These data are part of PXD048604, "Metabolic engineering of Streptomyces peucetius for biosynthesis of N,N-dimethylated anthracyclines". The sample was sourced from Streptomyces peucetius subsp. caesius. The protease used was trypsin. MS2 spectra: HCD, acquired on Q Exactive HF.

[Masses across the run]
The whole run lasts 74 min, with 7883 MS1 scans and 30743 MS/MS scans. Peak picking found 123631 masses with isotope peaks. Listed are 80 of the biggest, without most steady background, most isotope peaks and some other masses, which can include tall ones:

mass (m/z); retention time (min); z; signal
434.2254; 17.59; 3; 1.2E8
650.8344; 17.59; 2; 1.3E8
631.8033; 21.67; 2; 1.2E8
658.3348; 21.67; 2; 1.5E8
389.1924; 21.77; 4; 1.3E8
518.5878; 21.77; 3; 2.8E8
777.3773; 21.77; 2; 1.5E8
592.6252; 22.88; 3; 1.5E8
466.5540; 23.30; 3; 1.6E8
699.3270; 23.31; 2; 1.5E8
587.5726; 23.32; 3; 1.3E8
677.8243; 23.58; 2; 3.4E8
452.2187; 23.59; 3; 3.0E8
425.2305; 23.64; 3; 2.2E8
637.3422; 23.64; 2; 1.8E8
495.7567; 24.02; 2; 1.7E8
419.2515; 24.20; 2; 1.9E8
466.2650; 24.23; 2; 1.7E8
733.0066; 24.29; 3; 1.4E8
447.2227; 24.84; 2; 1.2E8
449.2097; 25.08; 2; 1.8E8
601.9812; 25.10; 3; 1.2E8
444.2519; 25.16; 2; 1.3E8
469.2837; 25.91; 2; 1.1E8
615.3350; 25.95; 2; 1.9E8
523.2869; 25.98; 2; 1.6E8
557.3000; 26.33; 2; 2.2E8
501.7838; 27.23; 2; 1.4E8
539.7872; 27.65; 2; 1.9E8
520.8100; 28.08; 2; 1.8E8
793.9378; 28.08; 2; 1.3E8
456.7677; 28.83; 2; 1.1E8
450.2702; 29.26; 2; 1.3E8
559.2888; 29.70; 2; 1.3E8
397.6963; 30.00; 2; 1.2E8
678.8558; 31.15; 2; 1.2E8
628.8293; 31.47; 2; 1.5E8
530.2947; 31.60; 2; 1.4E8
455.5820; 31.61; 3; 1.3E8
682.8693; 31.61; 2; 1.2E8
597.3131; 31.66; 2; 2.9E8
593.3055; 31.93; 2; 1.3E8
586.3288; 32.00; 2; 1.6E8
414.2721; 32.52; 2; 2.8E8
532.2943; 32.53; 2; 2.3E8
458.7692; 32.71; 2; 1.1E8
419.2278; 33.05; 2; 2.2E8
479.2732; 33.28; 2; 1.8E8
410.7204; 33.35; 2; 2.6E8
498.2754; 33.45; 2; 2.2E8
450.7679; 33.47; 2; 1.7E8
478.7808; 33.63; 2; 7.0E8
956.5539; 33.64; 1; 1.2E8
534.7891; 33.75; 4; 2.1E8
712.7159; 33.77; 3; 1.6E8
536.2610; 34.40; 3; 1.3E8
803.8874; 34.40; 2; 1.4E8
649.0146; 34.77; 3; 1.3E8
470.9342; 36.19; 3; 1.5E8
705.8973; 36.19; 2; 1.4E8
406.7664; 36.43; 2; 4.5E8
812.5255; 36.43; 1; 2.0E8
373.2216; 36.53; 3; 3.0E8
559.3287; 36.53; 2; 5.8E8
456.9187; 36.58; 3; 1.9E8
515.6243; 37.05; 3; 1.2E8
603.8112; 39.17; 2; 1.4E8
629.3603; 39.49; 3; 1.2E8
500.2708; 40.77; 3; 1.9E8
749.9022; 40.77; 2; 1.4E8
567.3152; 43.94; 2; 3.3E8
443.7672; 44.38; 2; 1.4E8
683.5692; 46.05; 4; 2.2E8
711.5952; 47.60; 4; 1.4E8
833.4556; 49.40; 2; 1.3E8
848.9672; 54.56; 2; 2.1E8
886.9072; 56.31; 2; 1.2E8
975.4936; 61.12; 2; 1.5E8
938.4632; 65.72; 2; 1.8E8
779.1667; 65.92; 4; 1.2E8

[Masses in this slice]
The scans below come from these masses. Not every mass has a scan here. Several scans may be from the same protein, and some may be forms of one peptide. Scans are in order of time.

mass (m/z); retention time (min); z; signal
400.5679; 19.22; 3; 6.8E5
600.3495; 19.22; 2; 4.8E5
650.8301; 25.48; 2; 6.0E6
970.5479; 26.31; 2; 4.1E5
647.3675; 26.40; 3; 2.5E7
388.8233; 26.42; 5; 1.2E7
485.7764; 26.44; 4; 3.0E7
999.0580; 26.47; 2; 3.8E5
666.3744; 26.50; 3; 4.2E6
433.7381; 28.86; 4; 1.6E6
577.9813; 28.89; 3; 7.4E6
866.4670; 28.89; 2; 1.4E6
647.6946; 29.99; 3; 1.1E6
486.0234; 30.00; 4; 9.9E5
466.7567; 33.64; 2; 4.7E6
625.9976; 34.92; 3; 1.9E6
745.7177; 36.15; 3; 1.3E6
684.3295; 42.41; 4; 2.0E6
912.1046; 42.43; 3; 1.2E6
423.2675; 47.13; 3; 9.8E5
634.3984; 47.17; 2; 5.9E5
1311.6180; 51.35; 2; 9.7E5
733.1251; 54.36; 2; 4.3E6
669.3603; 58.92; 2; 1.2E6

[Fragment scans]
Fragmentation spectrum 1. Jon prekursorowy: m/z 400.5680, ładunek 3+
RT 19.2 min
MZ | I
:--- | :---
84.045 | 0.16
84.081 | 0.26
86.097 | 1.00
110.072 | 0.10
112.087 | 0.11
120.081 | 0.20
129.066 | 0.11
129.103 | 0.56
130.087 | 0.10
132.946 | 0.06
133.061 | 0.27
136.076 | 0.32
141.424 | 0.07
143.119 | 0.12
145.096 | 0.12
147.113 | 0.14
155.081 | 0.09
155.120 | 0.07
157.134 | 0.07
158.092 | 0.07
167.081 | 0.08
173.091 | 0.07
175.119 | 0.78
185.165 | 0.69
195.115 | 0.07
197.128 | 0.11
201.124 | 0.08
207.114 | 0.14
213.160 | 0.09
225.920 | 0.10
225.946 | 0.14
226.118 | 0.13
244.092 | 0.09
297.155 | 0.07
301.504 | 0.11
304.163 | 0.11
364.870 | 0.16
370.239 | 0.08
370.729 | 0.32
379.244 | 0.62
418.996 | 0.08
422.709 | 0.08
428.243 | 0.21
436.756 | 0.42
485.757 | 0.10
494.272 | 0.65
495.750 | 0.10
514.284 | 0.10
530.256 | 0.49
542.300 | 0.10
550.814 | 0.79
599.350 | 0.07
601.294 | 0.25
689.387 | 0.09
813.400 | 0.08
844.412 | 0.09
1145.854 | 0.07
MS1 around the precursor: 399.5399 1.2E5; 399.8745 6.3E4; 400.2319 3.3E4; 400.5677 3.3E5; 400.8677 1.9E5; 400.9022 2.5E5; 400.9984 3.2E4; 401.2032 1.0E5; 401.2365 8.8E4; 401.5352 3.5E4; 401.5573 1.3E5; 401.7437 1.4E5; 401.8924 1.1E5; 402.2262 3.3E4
Proposed peptide: VLDDQGKLRR (confidence 0.90)
Interpreted peaks: 86.097 imm L/I | 550.814 y9²⁺ | 175.119 y1 | 185.165 a2 | 494.272 y8²⁺ | 379.244 y6²⁺ | 436.756 y7²⁺ | 370.729 y6-NH3²⁺ | 84.081 imm K-NH3 | 428.243 y7-NH3²⁺ | 84.045 imm Q-NH3 | 112.087 imm R-NH3 | 542.300 y9-NH3²⁺ | 485.757 y8-NH3²⁺ | 213.160 b2 | 244.092 internal DQ | 158.092 y1-NH3

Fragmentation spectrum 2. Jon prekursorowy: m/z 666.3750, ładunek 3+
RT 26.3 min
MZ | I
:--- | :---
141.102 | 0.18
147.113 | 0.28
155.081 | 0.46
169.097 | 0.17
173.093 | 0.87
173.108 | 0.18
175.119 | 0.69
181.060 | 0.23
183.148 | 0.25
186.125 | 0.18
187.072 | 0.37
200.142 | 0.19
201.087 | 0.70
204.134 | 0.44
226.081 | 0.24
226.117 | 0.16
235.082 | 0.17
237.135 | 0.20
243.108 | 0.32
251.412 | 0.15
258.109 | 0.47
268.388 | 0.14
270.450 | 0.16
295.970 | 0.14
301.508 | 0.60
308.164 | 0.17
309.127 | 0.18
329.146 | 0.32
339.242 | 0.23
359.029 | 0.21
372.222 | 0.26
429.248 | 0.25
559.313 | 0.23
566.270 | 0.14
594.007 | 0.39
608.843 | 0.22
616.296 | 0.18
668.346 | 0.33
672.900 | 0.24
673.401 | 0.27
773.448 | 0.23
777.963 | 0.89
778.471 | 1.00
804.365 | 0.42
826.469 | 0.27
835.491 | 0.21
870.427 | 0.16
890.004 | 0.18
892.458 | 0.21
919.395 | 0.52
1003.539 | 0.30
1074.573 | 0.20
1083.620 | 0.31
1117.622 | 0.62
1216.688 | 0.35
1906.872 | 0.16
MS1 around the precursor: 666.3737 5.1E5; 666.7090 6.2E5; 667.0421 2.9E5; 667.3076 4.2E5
Proposed peptide: AEQNPLKVH[Carbamidomethyl]NLRPAPGAK (confidence 0.45) or AEQNPLKVHNLRPAPGAK[Carbamidomethyl] (confidence 0.40)
Same sequence; the site is what is uncertain.
Interpreted peaks, assuming the first: 778.471 y14²⁺ M+1 | 777.963 y14²⁺ | 173.093 a2 | 201.087 b2 | 1117.622 y10 | 1216.688 y11 | 329.146 b3 | 147.113 y1 | 826.469 y15-NH3²⁺ | 673.401 y12²⁺ M+1 | 372.222 y4 | 672.900 y12²⁺ | 559.313 y10²⁺ | 608.843 y11²⁺ | 1074.573 b9 | 226.117 internal APG

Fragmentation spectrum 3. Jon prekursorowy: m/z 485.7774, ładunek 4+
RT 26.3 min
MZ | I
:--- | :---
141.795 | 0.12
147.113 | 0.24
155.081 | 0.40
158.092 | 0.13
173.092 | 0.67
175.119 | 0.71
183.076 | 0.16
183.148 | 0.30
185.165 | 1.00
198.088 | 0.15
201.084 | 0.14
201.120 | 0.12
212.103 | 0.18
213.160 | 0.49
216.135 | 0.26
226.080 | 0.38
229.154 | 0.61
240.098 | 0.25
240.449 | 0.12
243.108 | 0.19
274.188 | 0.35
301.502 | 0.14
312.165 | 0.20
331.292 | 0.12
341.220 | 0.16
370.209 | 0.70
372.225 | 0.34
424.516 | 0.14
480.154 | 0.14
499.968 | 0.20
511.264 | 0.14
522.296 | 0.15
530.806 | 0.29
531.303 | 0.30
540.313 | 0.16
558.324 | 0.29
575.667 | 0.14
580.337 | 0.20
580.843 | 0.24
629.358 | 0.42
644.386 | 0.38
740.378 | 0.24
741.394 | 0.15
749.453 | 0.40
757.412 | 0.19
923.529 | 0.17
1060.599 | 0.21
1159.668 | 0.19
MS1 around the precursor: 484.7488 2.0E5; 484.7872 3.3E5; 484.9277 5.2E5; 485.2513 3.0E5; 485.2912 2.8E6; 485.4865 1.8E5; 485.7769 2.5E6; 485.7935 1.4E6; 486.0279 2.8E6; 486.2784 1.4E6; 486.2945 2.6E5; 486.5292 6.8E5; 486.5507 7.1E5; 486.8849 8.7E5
Proposed peptide: AEQNPLKVHNLRPAPGAK (confidence 0.99)
Interpreted peaks: 173.092 a2 | 749.453 y14²⁺ | 644.386 y12²⁺ | 372.225 y4 | 531.303 y10²⁺ M+1 | 530.806 y10²⁺ | 580.843 y11²⁺ M+1 | 147.113 y1 | 1060.599 y10 | 580.337 y11²⁺ | 499.968 y14³⁺ | 1159.668 y11 | 923.529 y9 | 183.076 b2-H2O | 540.313 y6 | 522.296 y10-NH3²⁺ | 201.084 b2 | 201.120 y2-NH3

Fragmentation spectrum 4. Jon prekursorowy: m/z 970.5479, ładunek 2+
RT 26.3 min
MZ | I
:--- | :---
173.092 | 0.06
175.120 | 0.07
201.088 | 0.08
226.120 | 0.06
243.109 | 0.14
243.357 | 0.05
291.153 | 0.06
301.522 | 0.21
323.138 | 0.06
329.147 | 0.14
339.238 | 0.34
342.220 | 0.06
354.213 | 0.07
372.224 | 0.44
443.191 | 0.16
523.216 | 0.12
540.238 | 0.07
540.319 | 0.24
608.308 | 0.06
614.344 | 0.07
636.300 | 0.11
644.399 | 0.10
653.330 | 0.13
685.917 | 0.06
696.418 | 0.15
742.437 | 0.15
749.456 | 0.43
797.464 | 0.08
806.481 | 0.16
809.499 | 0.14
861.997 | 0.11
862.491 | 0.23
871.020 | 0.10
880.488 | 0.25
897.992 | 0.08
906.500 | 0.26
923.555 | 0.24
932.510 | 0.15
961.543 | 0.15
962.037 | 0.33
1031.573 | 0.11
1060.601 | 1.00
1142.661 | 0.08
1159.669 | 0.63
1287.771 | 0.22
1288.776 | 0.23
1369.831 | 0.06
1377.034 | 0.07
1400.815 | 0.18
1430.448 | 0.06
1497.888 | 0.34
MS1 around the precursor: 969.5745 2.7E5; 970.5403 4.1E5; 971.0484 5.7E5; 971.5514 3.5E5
The same neutral mass as scan 3, in a different charge state and at about the same time. Shared peaks include scan 3's b2, y4, y6, y10, y11 and y14²⁺.
Proposed peptide: AEQNPLKVHNLRPAPGAK (confidence 0.99)
Interpreted peaks: 1060.601 y10 | 1159.669 y11 | 372.224 y4 | 749.456 y14²⁺ | 1497.888 y14 | 339.238 internal PLK | 962.037 parent-NH3²⁺ | 906.500 y9-NH3 | 880.488 b8 | 540.319 y6 | 923.555 y9 | 1288.776 y12 M+1 | 862.491 b8-H2O | 1287.771 y12 | 806.481 y15²⁺ | 443.191 b4 | 696.418 y7 | 961.543 parent-H2O²⁺ | 329.147 b3 | 243.109 internal QN | 809.499 y8 | 653.330 b6 | 523.216 b5-NH3 | 636.300 b6-NH3 | 861.997 y16-NH3²⁺ | 201.088 b2 | 1142.661 y11-NH3 | 540.238 b5 | 354.213 y4-H2O | 226.120 internal APG | 173.092 a2

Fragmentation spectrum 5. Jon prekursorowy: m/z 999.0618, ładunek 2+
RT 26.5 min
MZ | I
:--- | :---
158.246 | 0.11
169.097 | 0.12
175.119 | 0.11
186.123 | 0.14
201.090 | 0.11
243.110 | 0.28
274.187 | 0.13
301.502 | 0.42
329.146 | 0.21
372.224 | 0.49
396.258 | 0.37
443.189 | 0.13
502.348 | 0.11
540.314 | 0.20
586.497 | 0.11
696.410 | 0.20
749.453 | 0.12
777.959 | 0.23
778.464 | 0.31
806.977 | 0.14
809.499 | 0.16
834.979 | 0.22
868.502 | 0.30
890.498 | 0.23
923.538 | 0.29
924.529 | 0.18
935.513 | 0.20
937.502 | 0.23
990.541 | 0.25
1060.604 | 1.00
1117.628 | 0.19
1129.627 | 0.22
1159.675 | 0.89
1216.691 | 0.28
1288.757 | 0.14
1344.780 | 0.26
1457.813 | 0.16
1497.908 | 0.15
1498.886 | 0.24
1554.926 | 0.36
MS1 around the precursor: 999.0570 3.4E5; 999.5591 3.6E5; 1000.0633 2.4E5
Against scan 4, the neutral mass is about 57.03 Da heavier. Shared peaks include that scan's b4, y4, y6, y7, y8, y9, y10 and y11. Shifted by that mass, divided by the ion's charge: that scan's b8 to 937.502, y12 to 1344.780, y14 to 1554.926, y14²⁺ to 777.959, y15²⁺ to 834.979.
Proposed peptide: AEQNPLK[Carbamidomethyl]VHNLRPAPGAK (confidence 0.65) or AEQNPLKVH[Carbamidomethyl]NLRPAPGAK (confidence 0.05)
Same sequence; the site is what is uncertain.
Interpreted peaks, assuming the first: 1060.604 y10 | 1159.675 y11 | 372.224 y4 | 396.258 internal PLK[Carbamidomethyl] | 1554.926 y14 | 778.464 y14²⁺ M+1 | 923.538 y9 | 243.110 internal QN | 1344.780 y12 | 990.541 parent-NH3²⁺ | 937.502 b8 | 890.498 b16²⁺ | 777.959 y14²⁺ | 834.979 y15²⁺ | 329.146 b3 | 540.314 y6 | 696.410 y7 | 1457.813 b12 | 809.499 y8 | 443.189 b4 | 169.097 internal PA | 201.090 b2

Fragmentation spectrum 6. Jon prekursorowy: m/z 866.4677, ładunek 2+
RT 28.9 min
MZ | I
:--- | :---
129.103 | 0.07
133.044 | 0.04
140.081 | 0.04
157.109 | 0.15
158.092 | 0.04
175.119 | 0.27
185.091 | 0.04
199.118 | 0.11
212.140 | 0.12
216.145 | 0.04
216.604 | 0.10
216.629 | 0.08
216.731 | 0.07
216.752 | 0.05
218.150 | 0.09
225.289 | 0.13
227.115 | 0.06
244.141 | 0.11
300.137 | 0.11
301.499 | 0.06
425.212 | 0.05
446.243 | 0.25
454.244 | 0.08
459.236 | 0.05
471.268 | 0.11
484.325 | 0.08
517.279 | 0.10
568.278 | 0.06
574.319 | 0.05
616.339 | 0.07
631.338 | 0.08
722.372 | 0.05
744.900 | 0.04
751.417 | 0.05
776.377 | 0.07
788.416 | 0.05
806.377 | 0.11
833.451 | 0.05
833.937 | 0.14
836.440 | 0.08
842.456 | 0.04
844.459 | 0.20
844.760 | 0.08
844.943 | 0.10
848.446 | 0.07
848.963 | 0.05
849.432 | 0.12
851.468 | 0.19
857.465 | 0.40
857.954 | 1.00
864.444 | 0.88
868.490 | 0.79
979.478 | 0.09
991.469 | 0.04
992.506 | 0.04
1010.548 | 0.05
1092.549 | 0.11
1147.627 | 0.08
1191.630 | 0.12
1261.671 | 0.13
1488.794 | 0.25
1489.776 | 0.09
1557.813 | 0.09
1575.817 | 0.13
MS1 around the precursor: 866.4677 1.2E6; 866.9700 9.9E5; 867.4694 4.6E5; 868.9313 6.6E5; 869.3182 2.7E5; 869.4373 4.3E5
Proposed peptide: RSPTVVLDAAHNPAGAR (confidence 0.99)
Interpreted peaks: 857.954 parent-NH3²⁺ | 864.444 y9 | 868.490 b8 | 857.465 parent-H2O²⁺ | 175.119 y1 | 1488.794 y15 | 851.468 b8-NH3 | 157.109 y1-H2O | 1575.817 y16 | 1261.671 b12 | 1191.630 y12 | 244.141 b2 | 471.268 y5 | 1092.549 y11 | 979.478 y10 | 1557.813 b16 | 454.244 y5-NH3 | 631.338 b12²⁺ | 1147.627 b11 | 776.377 y8-NH3 | 568.278 y6-NH3 | 227.115 b2-NH3 | 788.416 y16²⁺ | 425.212 b4-NH3 | 574.319 b11²⁺ | 722.372 y7 | 744.900 y15²⁺ | 216.145 a2 | 158.092 y1-NH3 | 185.091 internal SP

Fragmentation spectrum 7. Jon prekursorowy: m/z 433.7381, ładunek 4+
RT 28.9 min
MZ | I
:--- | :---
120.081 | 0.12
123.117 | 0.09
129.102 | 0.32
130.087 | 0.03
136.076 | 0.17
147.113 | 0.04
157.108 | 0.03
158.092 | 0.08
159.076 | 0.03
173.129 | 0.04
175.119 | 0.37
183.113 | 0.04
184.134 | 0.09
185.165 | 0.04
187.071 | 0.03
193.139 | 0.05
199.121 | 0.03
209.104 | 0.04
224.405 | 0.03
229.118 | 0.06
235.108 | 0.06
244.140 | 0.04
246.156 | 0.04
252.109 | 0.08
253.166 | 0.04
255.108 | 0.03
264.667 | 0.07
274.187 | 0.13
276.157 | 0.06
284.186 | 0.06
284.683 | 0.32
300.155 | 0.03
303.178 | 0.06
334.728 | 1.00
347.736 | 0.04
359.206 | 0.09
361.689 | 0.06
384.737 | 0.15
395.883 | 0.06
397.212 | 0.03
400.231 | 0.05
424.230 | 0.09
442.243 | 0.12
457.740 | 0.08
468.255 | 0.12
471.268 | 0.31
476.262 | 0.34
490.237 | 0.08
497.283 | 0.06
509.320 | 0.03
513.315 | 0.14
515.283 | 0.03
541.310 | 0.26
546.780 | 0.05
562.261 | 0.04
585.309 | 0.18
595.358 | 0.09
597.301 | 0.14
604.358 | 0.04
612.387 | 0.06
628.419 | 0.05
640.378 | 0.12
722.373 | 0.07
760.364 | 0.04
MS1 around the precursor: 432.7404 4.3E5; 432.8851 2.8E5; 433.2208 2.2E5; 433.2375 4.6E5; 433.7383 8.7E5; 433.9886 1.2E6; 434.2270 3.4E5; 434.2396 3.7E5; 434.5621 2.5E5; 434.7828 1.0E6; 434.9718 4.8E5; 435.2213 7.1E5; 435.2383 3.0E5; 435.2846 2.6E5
The same neutral mass as scan 6, at another charge and at about the same time. Recurring here: scan 6's b2, y1, y5 and y7.
Proposed peptide: RSPTVVLDAAHNPAGAR (confidence 0.99)
Interpreted peaks: 175.119 y1 | 471.268 y5 | 541.310 b5 | 585.309 y6 | 513.315 a5 | 640.378 b6 | 442.243 b4 | 424.230 b4-H2O | 490.237 y10²⁺ | 158.092 y1-NH3 | 722.373 y7 | 612.387 a6 | 303.178 y3 | 361.689 y7²⁺ | 546.780 y11²⁺ | 246.156 y2 | 244.140 b2 | 300.155 internal LDA | 397.212 y8²⁺ | 157.108 y1-H2O

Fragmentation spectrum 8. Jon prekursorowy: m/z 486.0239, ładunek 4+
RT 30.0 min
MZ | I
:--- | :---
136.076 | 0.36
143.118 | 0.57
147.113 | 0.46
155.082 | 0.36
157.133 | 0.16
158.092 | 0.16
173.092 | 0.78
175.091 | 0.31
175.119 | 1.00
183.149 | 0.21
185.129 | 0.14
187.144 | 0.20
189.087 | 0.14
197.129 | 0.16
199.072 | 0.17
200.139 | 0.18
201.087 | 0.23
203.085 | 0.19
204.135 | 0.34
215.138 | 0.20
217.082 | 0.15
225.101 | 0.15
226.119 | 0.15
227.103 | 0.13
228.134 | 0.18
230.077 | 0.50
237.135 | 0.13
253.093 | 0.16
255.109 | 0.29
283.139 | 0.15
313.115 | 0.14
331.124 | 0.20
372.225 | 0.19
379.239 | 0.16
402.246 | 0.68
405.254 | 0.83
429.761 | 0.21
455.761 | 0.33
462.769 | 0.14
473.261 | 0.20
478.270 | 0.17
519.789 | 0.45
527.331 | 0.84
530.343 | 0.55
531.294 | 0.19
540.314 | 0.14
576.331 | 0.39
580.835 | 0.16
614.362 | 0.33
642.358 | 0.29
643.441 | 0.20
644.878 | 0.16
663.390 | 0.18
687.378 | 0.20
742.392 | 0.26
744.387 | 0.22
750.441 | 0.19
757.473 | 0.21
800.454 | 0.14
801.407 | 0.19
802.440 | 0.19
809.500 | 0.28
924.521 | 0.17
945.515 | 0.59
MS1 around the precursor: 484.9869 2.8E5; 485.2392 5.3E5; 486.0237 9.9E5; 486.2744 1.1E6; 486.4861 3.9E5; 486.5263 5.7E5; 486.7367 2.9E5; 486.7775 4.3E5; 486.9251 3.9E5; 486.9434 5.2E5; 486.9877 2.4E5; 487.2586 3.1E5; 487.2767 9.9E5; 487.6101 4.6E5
Relative to scan 4, the neutral mass is about 0.99 Da heavier. The peaks in common include scan 4's b2, y4, y6 and y8. Shifted by that mass: that scan's y9 to 924.521.
Proposed peptide: AEQNPLKVHN[Deamidated]LRPAPGAK (confidence 0.99)
Interpreted peaks: 405.254 y8²⁺ | 173.092 a2 | 147.113 y1 | 809.500 y8 | 201.087 b2 | 531.294 y10²⁺ | 372.225 y4 | 200.139 y2-H2O | 924.521 y9 | 580.835 y11²⁺ | 644.878 y12²⁺ | 226.119 internal APG | 462.769 y9²⁺ | 540.314 y6

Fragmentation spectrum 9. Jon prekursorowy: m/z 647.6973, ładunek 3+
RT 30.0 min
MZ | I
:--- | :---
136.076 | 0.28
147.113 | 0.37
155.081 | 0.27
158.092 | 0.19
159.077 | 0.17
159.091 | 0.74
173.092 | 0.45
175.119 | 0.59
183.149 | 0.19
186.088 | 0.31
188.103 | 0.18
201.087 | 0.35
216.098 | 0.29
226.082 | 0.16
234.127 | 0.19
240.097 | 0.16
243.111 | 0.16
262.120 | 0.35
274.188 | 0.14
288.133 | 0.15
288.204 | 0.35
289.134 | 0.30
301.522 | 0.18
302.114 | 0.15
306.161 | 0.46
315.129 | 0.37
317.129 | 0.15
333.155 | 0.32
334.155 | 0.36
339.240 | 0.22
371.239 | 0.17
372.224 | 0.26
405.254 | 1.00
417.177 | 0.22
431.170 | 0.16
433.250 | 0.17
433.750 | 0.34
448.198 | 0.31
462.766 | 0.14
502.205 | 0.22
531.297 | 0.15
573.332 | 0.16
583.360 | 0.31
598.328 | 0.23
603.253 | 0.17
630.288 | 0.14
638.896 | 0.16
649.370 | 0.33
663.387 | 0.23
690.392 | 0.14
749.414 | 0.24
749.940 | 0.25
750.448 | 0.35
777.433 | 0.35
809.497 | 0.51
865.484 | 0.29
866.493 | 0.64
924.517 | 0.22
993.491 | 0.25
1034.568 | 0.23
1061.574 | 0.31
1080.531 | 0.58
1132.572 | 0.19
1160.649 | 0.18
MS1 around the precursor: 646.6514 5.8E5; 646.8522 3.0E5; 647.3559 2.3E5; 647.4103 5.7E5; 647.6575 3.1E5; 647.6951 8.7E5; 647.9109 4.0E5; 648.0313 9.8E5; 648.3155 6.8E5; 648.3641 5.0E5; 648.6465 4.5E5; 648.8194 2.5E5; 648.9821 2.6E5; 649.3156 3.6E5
The same neutral mass as scan 8, at another charge and at about the same time. The peaks in common include that scan's b2, y1, y4, y8, y8²⁺, y9, y9²⁺ and y10²⁺.
Proposed peptide: AEQNPLKVHN[Deamidated]LRPAPGAK (confidence 0.90)
Interpreted peaks: 405.254 y8²⁺ | 809.497 y8 | 173.092 a2 | 147.113 y1 | 201.087 b2 | 750.448 y14²⁺ M+1 | 1061.574 y10 | 372.224 y4 | 749.940 y14²⁺ | 924.517 y9 | 339.240 internal PLK | 1132.572 b10 | 1160.649 y11 | 531.297 y10²⁺ | 690.392 internal PLKVHN[Deamidated] | 462.766 y9²⁺

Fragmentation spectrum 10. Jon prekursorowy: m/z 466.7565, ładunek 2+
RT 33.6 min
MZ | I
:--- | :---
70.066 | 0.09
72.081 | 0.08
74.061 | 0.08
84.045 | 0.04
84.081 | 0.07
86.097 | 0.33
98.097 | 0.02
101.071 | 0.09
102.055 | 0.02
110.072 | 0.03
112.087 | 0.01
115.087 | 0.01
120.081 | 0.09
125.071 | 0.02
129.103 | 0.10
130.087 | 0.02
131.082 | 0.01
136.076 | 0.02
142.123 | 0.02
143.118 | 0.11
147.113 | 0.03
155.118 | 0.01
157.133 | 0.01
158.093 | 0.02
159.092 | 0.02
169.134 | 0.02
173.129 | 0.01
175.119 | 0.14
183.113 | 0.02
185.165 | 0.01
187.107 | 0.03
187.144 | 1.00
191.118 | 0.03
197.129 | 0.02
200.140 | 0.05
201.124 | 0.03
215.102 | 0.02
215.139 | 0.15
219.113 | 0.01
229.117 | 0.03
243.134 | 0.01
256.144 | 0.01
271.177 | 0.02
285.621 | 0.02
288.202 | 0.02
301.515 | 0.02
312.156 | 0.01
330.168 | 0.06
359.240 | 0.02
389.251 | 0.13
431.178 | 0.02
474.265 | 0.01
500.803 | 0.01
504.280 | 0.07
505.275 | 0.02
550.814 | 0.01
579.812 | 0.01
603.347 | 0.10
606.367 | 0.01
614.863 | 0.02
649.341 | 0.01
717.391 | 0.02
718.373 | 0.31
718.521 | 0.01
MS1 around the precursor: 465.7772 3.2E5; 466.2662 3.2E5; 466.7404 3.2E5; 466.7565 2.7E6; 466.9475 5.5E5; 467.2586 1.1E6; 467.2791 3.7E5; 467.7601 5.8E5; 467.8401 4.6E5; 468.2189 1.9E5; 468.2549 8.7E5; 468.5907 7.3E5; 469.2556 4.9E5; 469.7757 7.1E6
Proposed peptide: TLDVDTIR (confidence 0.99)
Interpreted peaks: 187.144 a2 | 86.097 imm L/I | 718.373 y6 | 215.139 b2 | 175.119 y1 | 389.251 y3 | 603.347 y5 | 74.061 a1 | 72.081 imm V | 504.280 y4 | 330.168 b3 | 187.107 internal DV-CO | 201.124 internal LD-CO | 229.117 internal LD | 197.129 b2-H2O | 158.093 y1-NH3 | 215.102 internal DV | 271.177 y2-NH3 | 431.178 internal DVDT | 288.202 y2 | 312.156 b3-H2O | 112.087 imm R-NH3

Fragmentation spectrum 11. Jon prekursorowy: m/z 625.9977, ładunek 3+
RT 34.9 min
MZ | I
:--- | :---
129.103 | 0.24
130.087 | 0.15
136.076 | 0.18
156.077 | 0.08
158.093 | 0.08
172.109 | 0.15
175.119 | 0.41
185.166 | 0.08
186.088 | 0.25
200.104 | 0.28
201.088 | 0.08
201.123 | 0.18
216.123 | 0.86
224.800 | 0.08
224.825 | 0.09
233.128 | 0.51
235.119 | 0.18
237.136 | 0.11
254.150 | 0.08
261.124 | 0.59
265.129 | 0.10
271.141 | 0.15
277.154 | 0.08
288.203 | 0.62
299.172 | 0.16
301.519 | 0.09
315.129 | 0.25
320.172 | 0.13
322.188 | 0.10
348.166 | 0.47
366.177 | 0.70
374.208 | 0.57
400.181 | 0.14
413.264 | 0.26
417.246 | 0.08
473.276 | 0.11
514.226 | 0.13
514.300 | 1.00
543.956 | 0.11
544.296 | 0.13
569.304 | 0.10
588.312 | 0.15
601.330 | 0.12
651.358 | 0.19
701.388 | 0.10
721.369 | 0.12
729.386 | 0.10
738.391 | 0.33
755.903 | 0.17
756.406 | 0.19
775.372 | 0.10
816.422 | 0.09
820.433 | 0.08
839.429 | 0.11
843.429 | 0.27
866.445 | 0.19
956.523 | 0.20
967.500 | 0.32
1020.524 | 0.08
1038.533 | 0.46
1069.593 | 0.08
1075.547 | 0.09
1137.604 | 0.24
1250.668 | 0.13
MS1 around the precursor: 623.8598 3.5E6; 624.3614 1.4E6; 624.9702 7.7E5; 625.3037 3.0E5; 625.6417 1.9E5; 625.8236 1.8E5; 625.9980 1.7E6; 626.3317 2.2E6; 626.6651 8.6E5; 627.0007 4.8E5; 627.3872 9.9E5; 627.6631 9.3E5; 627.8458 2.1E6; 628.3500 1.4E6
Proposed peptide: EVHPYLVATQSHPELR (confidence 0.99)
Interpreted peaks: 514.300 y4 | 366.177 b3 | 288.203 y2 | 261.124 internal PY | 374.208 internal PYL | 233.128 internal PY-CO | 348.166 b3-H2O | 1038.533 y9 | 175.119 y1 | 738.391 y6 | 967.500 y8 | 1137.604 y10 | 651.358 y5 | 756.406 y13²⁺ M+1 | 866.445 y7 | 136.076 imm Y | 201.123 a2 | 235.119 internal HP | 755.903 y13²⁺ | 721.369 b6-H2O | 473.276 internal PYLV | 237.136 internal VH | 569.304 y10²⁺ | 277.154 internal YL | 158.093 y1-NH3 | 417.246 y3 | 1020.524 y9-H2O | 820.433 b7-H2O

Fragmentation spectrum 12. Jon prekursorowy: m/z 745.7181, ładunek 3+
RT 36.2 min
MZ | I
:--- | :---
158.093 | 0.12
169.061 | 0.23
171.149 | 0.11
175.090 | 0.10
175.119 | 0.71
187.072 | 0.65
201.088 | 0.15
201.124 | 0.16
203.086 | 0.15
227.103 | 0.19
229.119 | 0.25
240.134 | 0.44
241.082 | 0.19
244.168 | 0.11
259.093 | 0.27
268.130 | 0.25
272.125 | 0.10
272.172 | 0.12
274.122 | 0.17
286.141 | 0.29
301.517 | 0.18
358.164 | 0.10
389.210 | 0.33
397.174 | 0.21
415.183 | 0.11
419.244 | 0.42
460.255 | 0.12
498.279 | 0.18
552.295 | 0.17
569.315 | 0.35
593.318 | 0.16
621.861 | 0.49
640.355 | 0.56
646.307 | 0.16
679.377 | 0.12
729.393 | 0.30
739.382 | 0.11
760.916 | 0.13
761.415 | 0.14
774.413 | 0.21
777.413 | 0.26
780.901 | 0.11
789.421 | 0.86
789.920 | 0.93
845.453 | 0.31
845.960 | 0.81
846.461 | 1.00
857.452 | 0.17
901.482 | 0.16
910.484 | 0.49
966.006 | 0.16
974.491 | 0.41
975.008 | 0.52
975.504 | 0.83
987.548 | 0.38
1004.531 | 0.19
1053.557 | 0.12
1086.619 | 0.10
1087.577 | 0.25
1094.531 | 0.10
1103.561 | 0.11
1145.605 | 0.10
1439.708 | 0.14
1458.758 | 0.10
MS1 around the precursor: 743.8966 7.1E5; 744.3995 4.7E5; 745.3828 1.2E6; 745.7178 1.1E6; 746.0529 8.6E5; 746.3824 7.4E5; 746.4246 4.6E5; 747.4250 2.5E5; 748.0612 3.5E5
Proposed peptide: EGVEELGYDRVPLHAAHSVR as its M+1 isotope (confidence 0.99)
Interpreted peaks: 846.461 y15²⁺ M+1 | 789.920 y14²⁺ M+1 | 789.421 y14²⁺ | 975.504 y17²⁺ M+1 | 845.960 y15²⁺ | 175.119 y1 | 187.072 b2 | 640.355 y6 | 975.008 y17²⁺ | 621.861 y11²⁺ | 910.484 y16²⁺ | 419.244 internal PLHA | 987.548 y9 | 569.315 y5 | 389.210 y7²⁺ | 286.141 b3 | 259.093 internal EE | 777.413 y7 | 268.130 b3-H2O | 229.119 internal VE | 169.061 b2-H2O | 397.174 b4-H2O | 241.082 internal EE-H2O | 498.279 y4 | 552.295 y5-NH3 | 966.006 y17-H2O²⁺ | 201.124 internal VE-CO | 901.482 y16-H2O²⁺ | 1439.708 b13-H2O | 761.415 y13²⁺ M+1 | 760.916 y13²⁺ | 158.093 y1-NH3 | 679.377 y12²⁺ | 739.382 parent-H2O³⁺ | 415.183 b4 | 780.901 y14-NH3²⁺ | 1086.619 y10 | 358.164 internal VEE

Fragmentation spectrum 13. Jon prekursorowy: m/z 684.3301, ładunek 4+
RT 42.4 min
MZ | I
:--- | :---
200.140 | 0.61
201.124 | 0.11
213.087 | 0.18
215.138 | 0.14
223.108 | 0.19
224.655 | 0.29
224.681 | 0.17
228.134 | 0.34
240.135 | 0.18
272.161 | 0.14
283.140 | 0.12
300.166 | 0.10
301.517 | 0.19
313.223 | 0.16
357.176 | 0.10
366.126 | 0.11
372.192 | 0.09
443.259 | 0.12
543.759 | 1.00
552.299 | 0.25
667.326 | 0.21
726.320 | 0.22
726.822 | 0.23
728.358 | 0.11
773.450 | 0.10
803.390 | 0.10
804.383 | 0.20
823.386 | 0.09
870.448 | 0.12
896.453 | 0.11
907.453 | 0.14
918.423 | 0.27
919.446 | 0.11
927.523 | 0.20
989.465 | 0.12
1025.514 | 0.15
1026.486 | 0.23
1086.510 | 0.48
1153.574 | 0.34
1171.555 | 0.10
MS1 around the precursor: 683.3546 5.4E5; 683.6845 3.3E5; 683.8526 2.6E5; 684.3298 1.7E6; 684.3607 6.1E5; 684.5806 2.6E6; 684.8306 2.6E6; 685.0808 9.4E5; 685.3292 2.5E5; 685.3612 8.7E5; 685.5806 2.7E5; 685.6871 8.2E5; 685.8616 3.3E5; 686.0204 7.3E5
Proposed peptide: IGGIEKQDGTGNISYDPANHDFMVR (confidence 0.90)
Interpreted peaks: 543.759 y9²⁺ | 200.140 a3 | 1086.510 y9 | 228.134 b3 | 918.423 y7 | 552.299 y4 | 726.822 y12²⁺ M+1 | 726.320 y12²⁺ | 667.326 y5 | 804.383 y6 | 213.087 internal DP | 989.465 y8 | 283.140 internal PAN | 201.124 internal IS | 357.176 internal GGIE

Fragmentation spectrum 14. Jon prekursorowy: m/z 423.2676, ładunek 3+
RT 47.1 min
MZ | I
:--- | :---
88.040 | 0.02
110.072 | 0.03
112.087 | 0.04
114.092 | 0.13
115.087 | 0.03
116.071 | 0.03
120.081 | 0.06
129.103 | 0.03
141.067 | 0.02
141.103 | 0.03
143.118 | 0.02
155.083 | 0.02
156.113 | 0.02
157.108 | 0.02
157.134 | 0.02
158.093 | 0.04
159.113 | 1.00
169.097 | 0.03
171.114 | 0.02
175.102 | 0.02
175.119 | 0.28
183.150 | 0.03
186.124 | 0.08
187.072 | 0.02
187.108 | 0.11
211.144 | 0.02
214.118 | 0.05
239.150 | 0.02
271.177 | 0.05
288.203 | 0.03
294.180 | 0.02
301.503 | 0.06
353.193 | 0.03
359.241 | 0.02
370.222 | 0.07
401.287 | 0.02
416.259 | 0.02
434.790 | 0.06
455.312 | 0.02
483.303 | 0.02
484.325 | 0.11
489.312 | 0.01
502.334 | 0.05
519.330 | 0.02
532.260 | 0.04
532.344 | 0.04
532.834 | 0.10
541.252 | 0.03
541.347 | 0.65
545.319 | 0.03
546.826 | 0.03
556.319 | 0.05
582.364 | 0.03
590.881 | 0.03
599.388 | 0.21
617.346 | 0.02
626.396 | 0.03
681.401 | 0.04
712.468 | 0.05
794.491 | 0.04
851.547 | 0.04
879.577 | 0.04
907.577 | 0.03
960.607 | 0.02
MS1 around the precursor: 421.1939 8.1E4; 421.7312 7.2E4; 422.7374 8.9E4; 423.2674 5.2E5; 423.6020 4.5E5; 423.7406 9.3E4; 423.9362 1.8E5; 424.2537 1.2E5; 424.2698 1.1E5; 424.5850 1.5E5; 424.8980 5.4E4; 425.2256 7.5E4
Proposed peptide: SVNVRIPTILR (confidence 0.99)
Interpreted peaks: 159.113 a2 | 541.347 y9²⁺ | 175.119 y1 | 599.388 y5 | 187.108 b2 | 484.325 y8²⁺ | 532.834 y9-NH3²⁺ | 186.124 internal VN-CO | 370.222 internal NVR | 434.790 y7²⁺ | 556.319 b5 | 214.118 internal VN | 271.177 y2-NH3 | 502.334 y4 | 712.468 y6 | 851.547 y7-NH3 | 532.344 y9-H2O²⁺ | 158.093 y1-NH3 | 112.087 imm R-NH3 | 288.203 y2 | 590.881 y10²⁺ | 183.150 internal IP-CO | 169.097 b2-H2O | 582.364 y5-NH3 | 211.144 internal IP | 401.287 y3 | 483.303 internal NVRI | 157.108 y1-H2O

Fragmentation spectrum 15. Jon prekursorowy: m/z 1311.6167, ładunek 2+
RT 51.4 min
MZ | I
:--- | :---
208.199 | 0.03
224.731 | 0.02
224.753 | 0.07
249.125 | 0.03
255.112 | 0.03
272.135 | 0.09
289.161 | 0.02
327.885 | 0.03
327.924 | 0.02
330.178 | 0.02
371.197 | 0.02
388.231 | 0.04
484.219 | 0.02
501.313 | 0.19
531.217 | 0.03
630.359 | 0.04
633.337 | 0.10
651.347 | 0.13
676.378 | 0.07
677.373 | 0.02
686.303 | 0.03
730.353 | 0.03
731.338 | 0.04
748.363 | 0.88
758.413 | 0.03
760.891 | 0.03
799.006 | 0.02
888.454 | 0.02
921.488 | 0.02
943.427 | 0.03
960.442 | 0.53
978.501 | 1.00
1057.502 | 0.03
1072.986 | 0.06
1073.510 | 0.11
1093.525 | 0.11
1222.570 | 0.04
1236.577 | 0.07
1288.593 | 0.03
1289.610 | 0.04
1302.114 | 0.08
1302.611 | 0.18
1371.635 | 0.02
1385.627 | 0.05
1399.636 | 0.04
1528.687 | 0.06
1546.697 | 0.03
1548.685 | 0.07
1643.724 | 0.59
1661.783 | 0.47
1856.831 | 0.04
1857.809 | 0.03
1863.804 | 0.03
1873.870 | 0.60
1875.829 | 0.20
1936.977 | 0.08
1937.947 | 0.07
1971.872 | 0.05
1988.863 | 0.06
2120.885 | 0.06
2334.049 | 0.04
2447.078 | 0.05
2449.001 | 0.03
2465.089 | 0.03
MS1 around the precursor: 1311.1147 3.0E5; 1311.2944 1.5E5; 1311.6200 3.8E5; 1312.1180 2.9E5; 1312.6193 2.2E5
Proposed peptide: VTFERDPDLYYEDGYQELVNR as its M+1 isotope (confidence 0.99)
Interpreted peaks: 978.501 y8 | 748.363 b6 | 1873.870 y15 | 1643.724 b13 | 960.442 b8 | 1661.783 y13 | 501.313 y4 | 1302.611 parent-NH3²⁺ | 1093.525 y9 | 1073.510 b9 | 633.337 b5 | 272.135 y2-NH3 | 1302.114 parent-H2O²⁺ | 1236.577 b10 | 1548.685 y12 | 1988.863 y16 | 1072.986 y17²⁺ | 1528.687 b12 | 2120.885 b17 | 1385.627 y11 | 2447.078 b20 | 1971.872 y16-NH3 | 731.338 b6-NH3 | 630.359 y5 | 388.231 y3 | 1856.831 y15-NH3 | 1399.636 b11 | 1222.570 y10 | 1863.804 b15 | 943.427 b8-NH3 | 730.353 b6-H2O | 249.125 internal TF | 758.413 y6 | 921.488 y7 | 371.197 y3-NH3 | 289.161 y2 | 330.178 b3-H2O

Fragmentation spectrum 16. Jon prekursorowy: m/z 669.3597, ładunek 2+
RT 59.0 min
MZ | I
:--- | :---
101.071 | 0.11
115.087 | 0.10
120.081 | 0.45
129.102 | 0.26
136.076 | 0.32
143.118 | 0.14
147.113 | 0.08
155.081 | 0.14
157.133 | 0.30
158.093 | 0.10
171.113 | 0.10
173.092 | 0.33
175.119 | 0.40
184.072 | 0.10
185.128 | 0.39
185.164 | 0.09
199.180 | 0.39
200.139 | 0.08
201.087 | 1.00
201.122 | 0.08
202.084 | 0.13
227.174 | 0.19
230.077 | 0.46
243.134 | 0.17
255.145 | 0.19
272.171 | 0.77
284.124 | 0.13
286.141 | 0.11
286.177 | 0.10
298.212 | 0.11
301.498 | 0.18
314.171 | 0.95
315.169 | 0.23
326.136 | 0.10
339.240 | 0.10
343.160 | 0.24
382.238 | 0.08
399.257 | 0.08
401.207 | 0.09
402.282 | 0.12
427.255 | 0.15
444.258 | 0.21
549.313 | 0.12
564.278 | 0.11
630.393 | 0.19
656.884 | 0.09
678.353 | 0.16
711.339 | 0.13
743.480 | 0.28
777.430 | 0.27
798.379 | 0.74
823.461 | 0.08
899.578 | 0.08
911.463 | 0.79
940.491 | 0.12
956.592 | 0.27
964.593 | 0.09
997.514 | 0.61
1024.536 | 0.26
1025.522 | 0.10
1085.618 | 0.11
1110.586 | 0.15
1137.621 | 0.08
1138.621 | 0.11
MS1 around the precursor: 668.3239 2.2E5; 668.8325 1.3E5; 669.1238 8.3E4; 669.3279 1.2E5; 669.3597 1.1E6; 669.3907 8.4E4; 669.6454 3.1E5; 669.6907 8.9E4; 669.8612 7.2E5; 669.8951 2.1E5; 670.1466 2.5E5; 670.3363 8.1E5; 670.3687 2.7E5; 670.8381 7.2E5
Proposed peptide: AELILSFYEPR (confidence 0.99)
Interpreted peaks: 201.087 b2 | 314.171 b3 | 911.463 y7 | 272.171 y2 | 798.379 y6 | 120.081 imm F | 175.119 y1 | 199.180 internal LI-CO | 173.092 a2 | 136.076 imm Y | 255.145 y2-NH3 | 227.174 internal LI | 243.134 internal EL | 427.255 b4 | 564.278 y4 | 1138.621 y9 M+1 | 158.093 y1-NH3 | 286.177 a3 | 1137.621 y9 | 201.122 internal LS
Another precursor seems to contribute: NDLGYVENFLR, 2+, precursor 670.34. Ions: 230.077 b2 | 343.160 b3 | 549.313 y4 | 678.353 y5 | 777.430 y6 | 940.491 y7 | 997.514 y8

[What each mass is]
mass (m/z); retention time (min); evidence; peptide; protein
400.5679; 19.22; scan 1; VLDDQGKLRR; MoaD/ThiS family protein (A0ABY6I9L1)
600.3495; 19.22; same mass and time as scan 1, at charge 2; VLDDQGKLRR; MoaD/ThiS family protein (A0ABY6I9L1)
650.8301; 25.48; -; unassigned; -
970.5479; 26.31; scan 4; AEQNPLKVHNLRPAPGAK; -
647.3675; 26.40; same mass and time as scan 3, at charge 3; AEQNPLKVHNLRPAPGAK; -
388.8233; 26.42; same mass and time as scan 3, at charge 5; AEQNPLKVHNLRPAPGAK; -
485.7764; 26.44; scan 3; AEQNPLKVHNLRPAPGAK; -
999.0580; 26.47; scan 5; AEQNPLK[Carbamidomethyl]VHNLRPAPGAK (uncertain); -
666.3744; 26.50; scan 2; AEQNPLKVH[Carbamidomethyl]NLRPAPGAK (site uncertain); -
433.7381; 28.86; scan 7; RSPTVVLDAAHNPAGAR; tetrahydrofolate synthase (A0ABY6I5K8)
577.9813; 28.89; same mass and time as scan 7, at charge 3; RSPTVVLDAAHNPAGAR; tetrahydrofolate synthase (A0ABY6I5K8)
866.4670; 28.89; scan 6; RSPTVVLDAAHNPAGAR; tetrahydrofolate synthase (A0ABY6I5K8)
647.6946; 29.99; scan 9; AEQNPLKVHN[Deamidated]LRPAPGAK; -
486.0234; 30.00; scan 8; AEQNPLKVHN[Deamidated]LRPAPGAK; -
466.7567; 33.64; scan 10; TLDVDTIR; tetrahydrofolate synthase (A0ABY6I5K8)
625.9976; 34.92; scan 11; EVHPYLVATQSHPELR; -
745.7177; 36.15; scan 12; EGVEELGYDRVPLHAAHSVR as its M+1 isotope; -
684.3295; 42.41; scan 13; IGGIEKQDGTGNISYDPANHDFMVR; 2-oxoacid:acceptor oxidoreductase subunit alpha (A0ABY6I9T6)
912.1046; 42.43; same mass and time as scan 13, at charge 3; IGGIEKQDGTGNISYDPANHDFMVR; 2-oxoacid:acceptor oxidoreductase subunit alpha (A0ABY6I9T6)
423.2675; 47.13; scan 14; SVNVRIPTILR; MoaD/ThiS family protein (A0ABY6I9L1)
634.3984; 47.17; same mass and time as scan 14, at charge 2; SVNVRIPTILR; MoaD/ThiS family protein (A0ABY6I9L1)
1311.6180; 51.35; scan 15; VTFERDPDLYYEDGYQELVNR as its M+1 isotope; -
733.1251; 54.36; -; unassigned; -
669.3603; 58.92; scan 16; AELILSFYEPR; -

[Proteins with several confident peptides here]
- Scans 1 and 14: 2 peptides of MoaD/ThiS family protein (OGH68_16425, A0ABY6I9L1). These scans cover residues 2-12 and 46-55 of its 91 residues.
- Scans 6, 7 and 10: 2 peptides of tetrahydrofolate synthase (OGH68_11900, A0ABY6I5K8). These scans cover residues 354-361 and 378-394 of its 511 residues.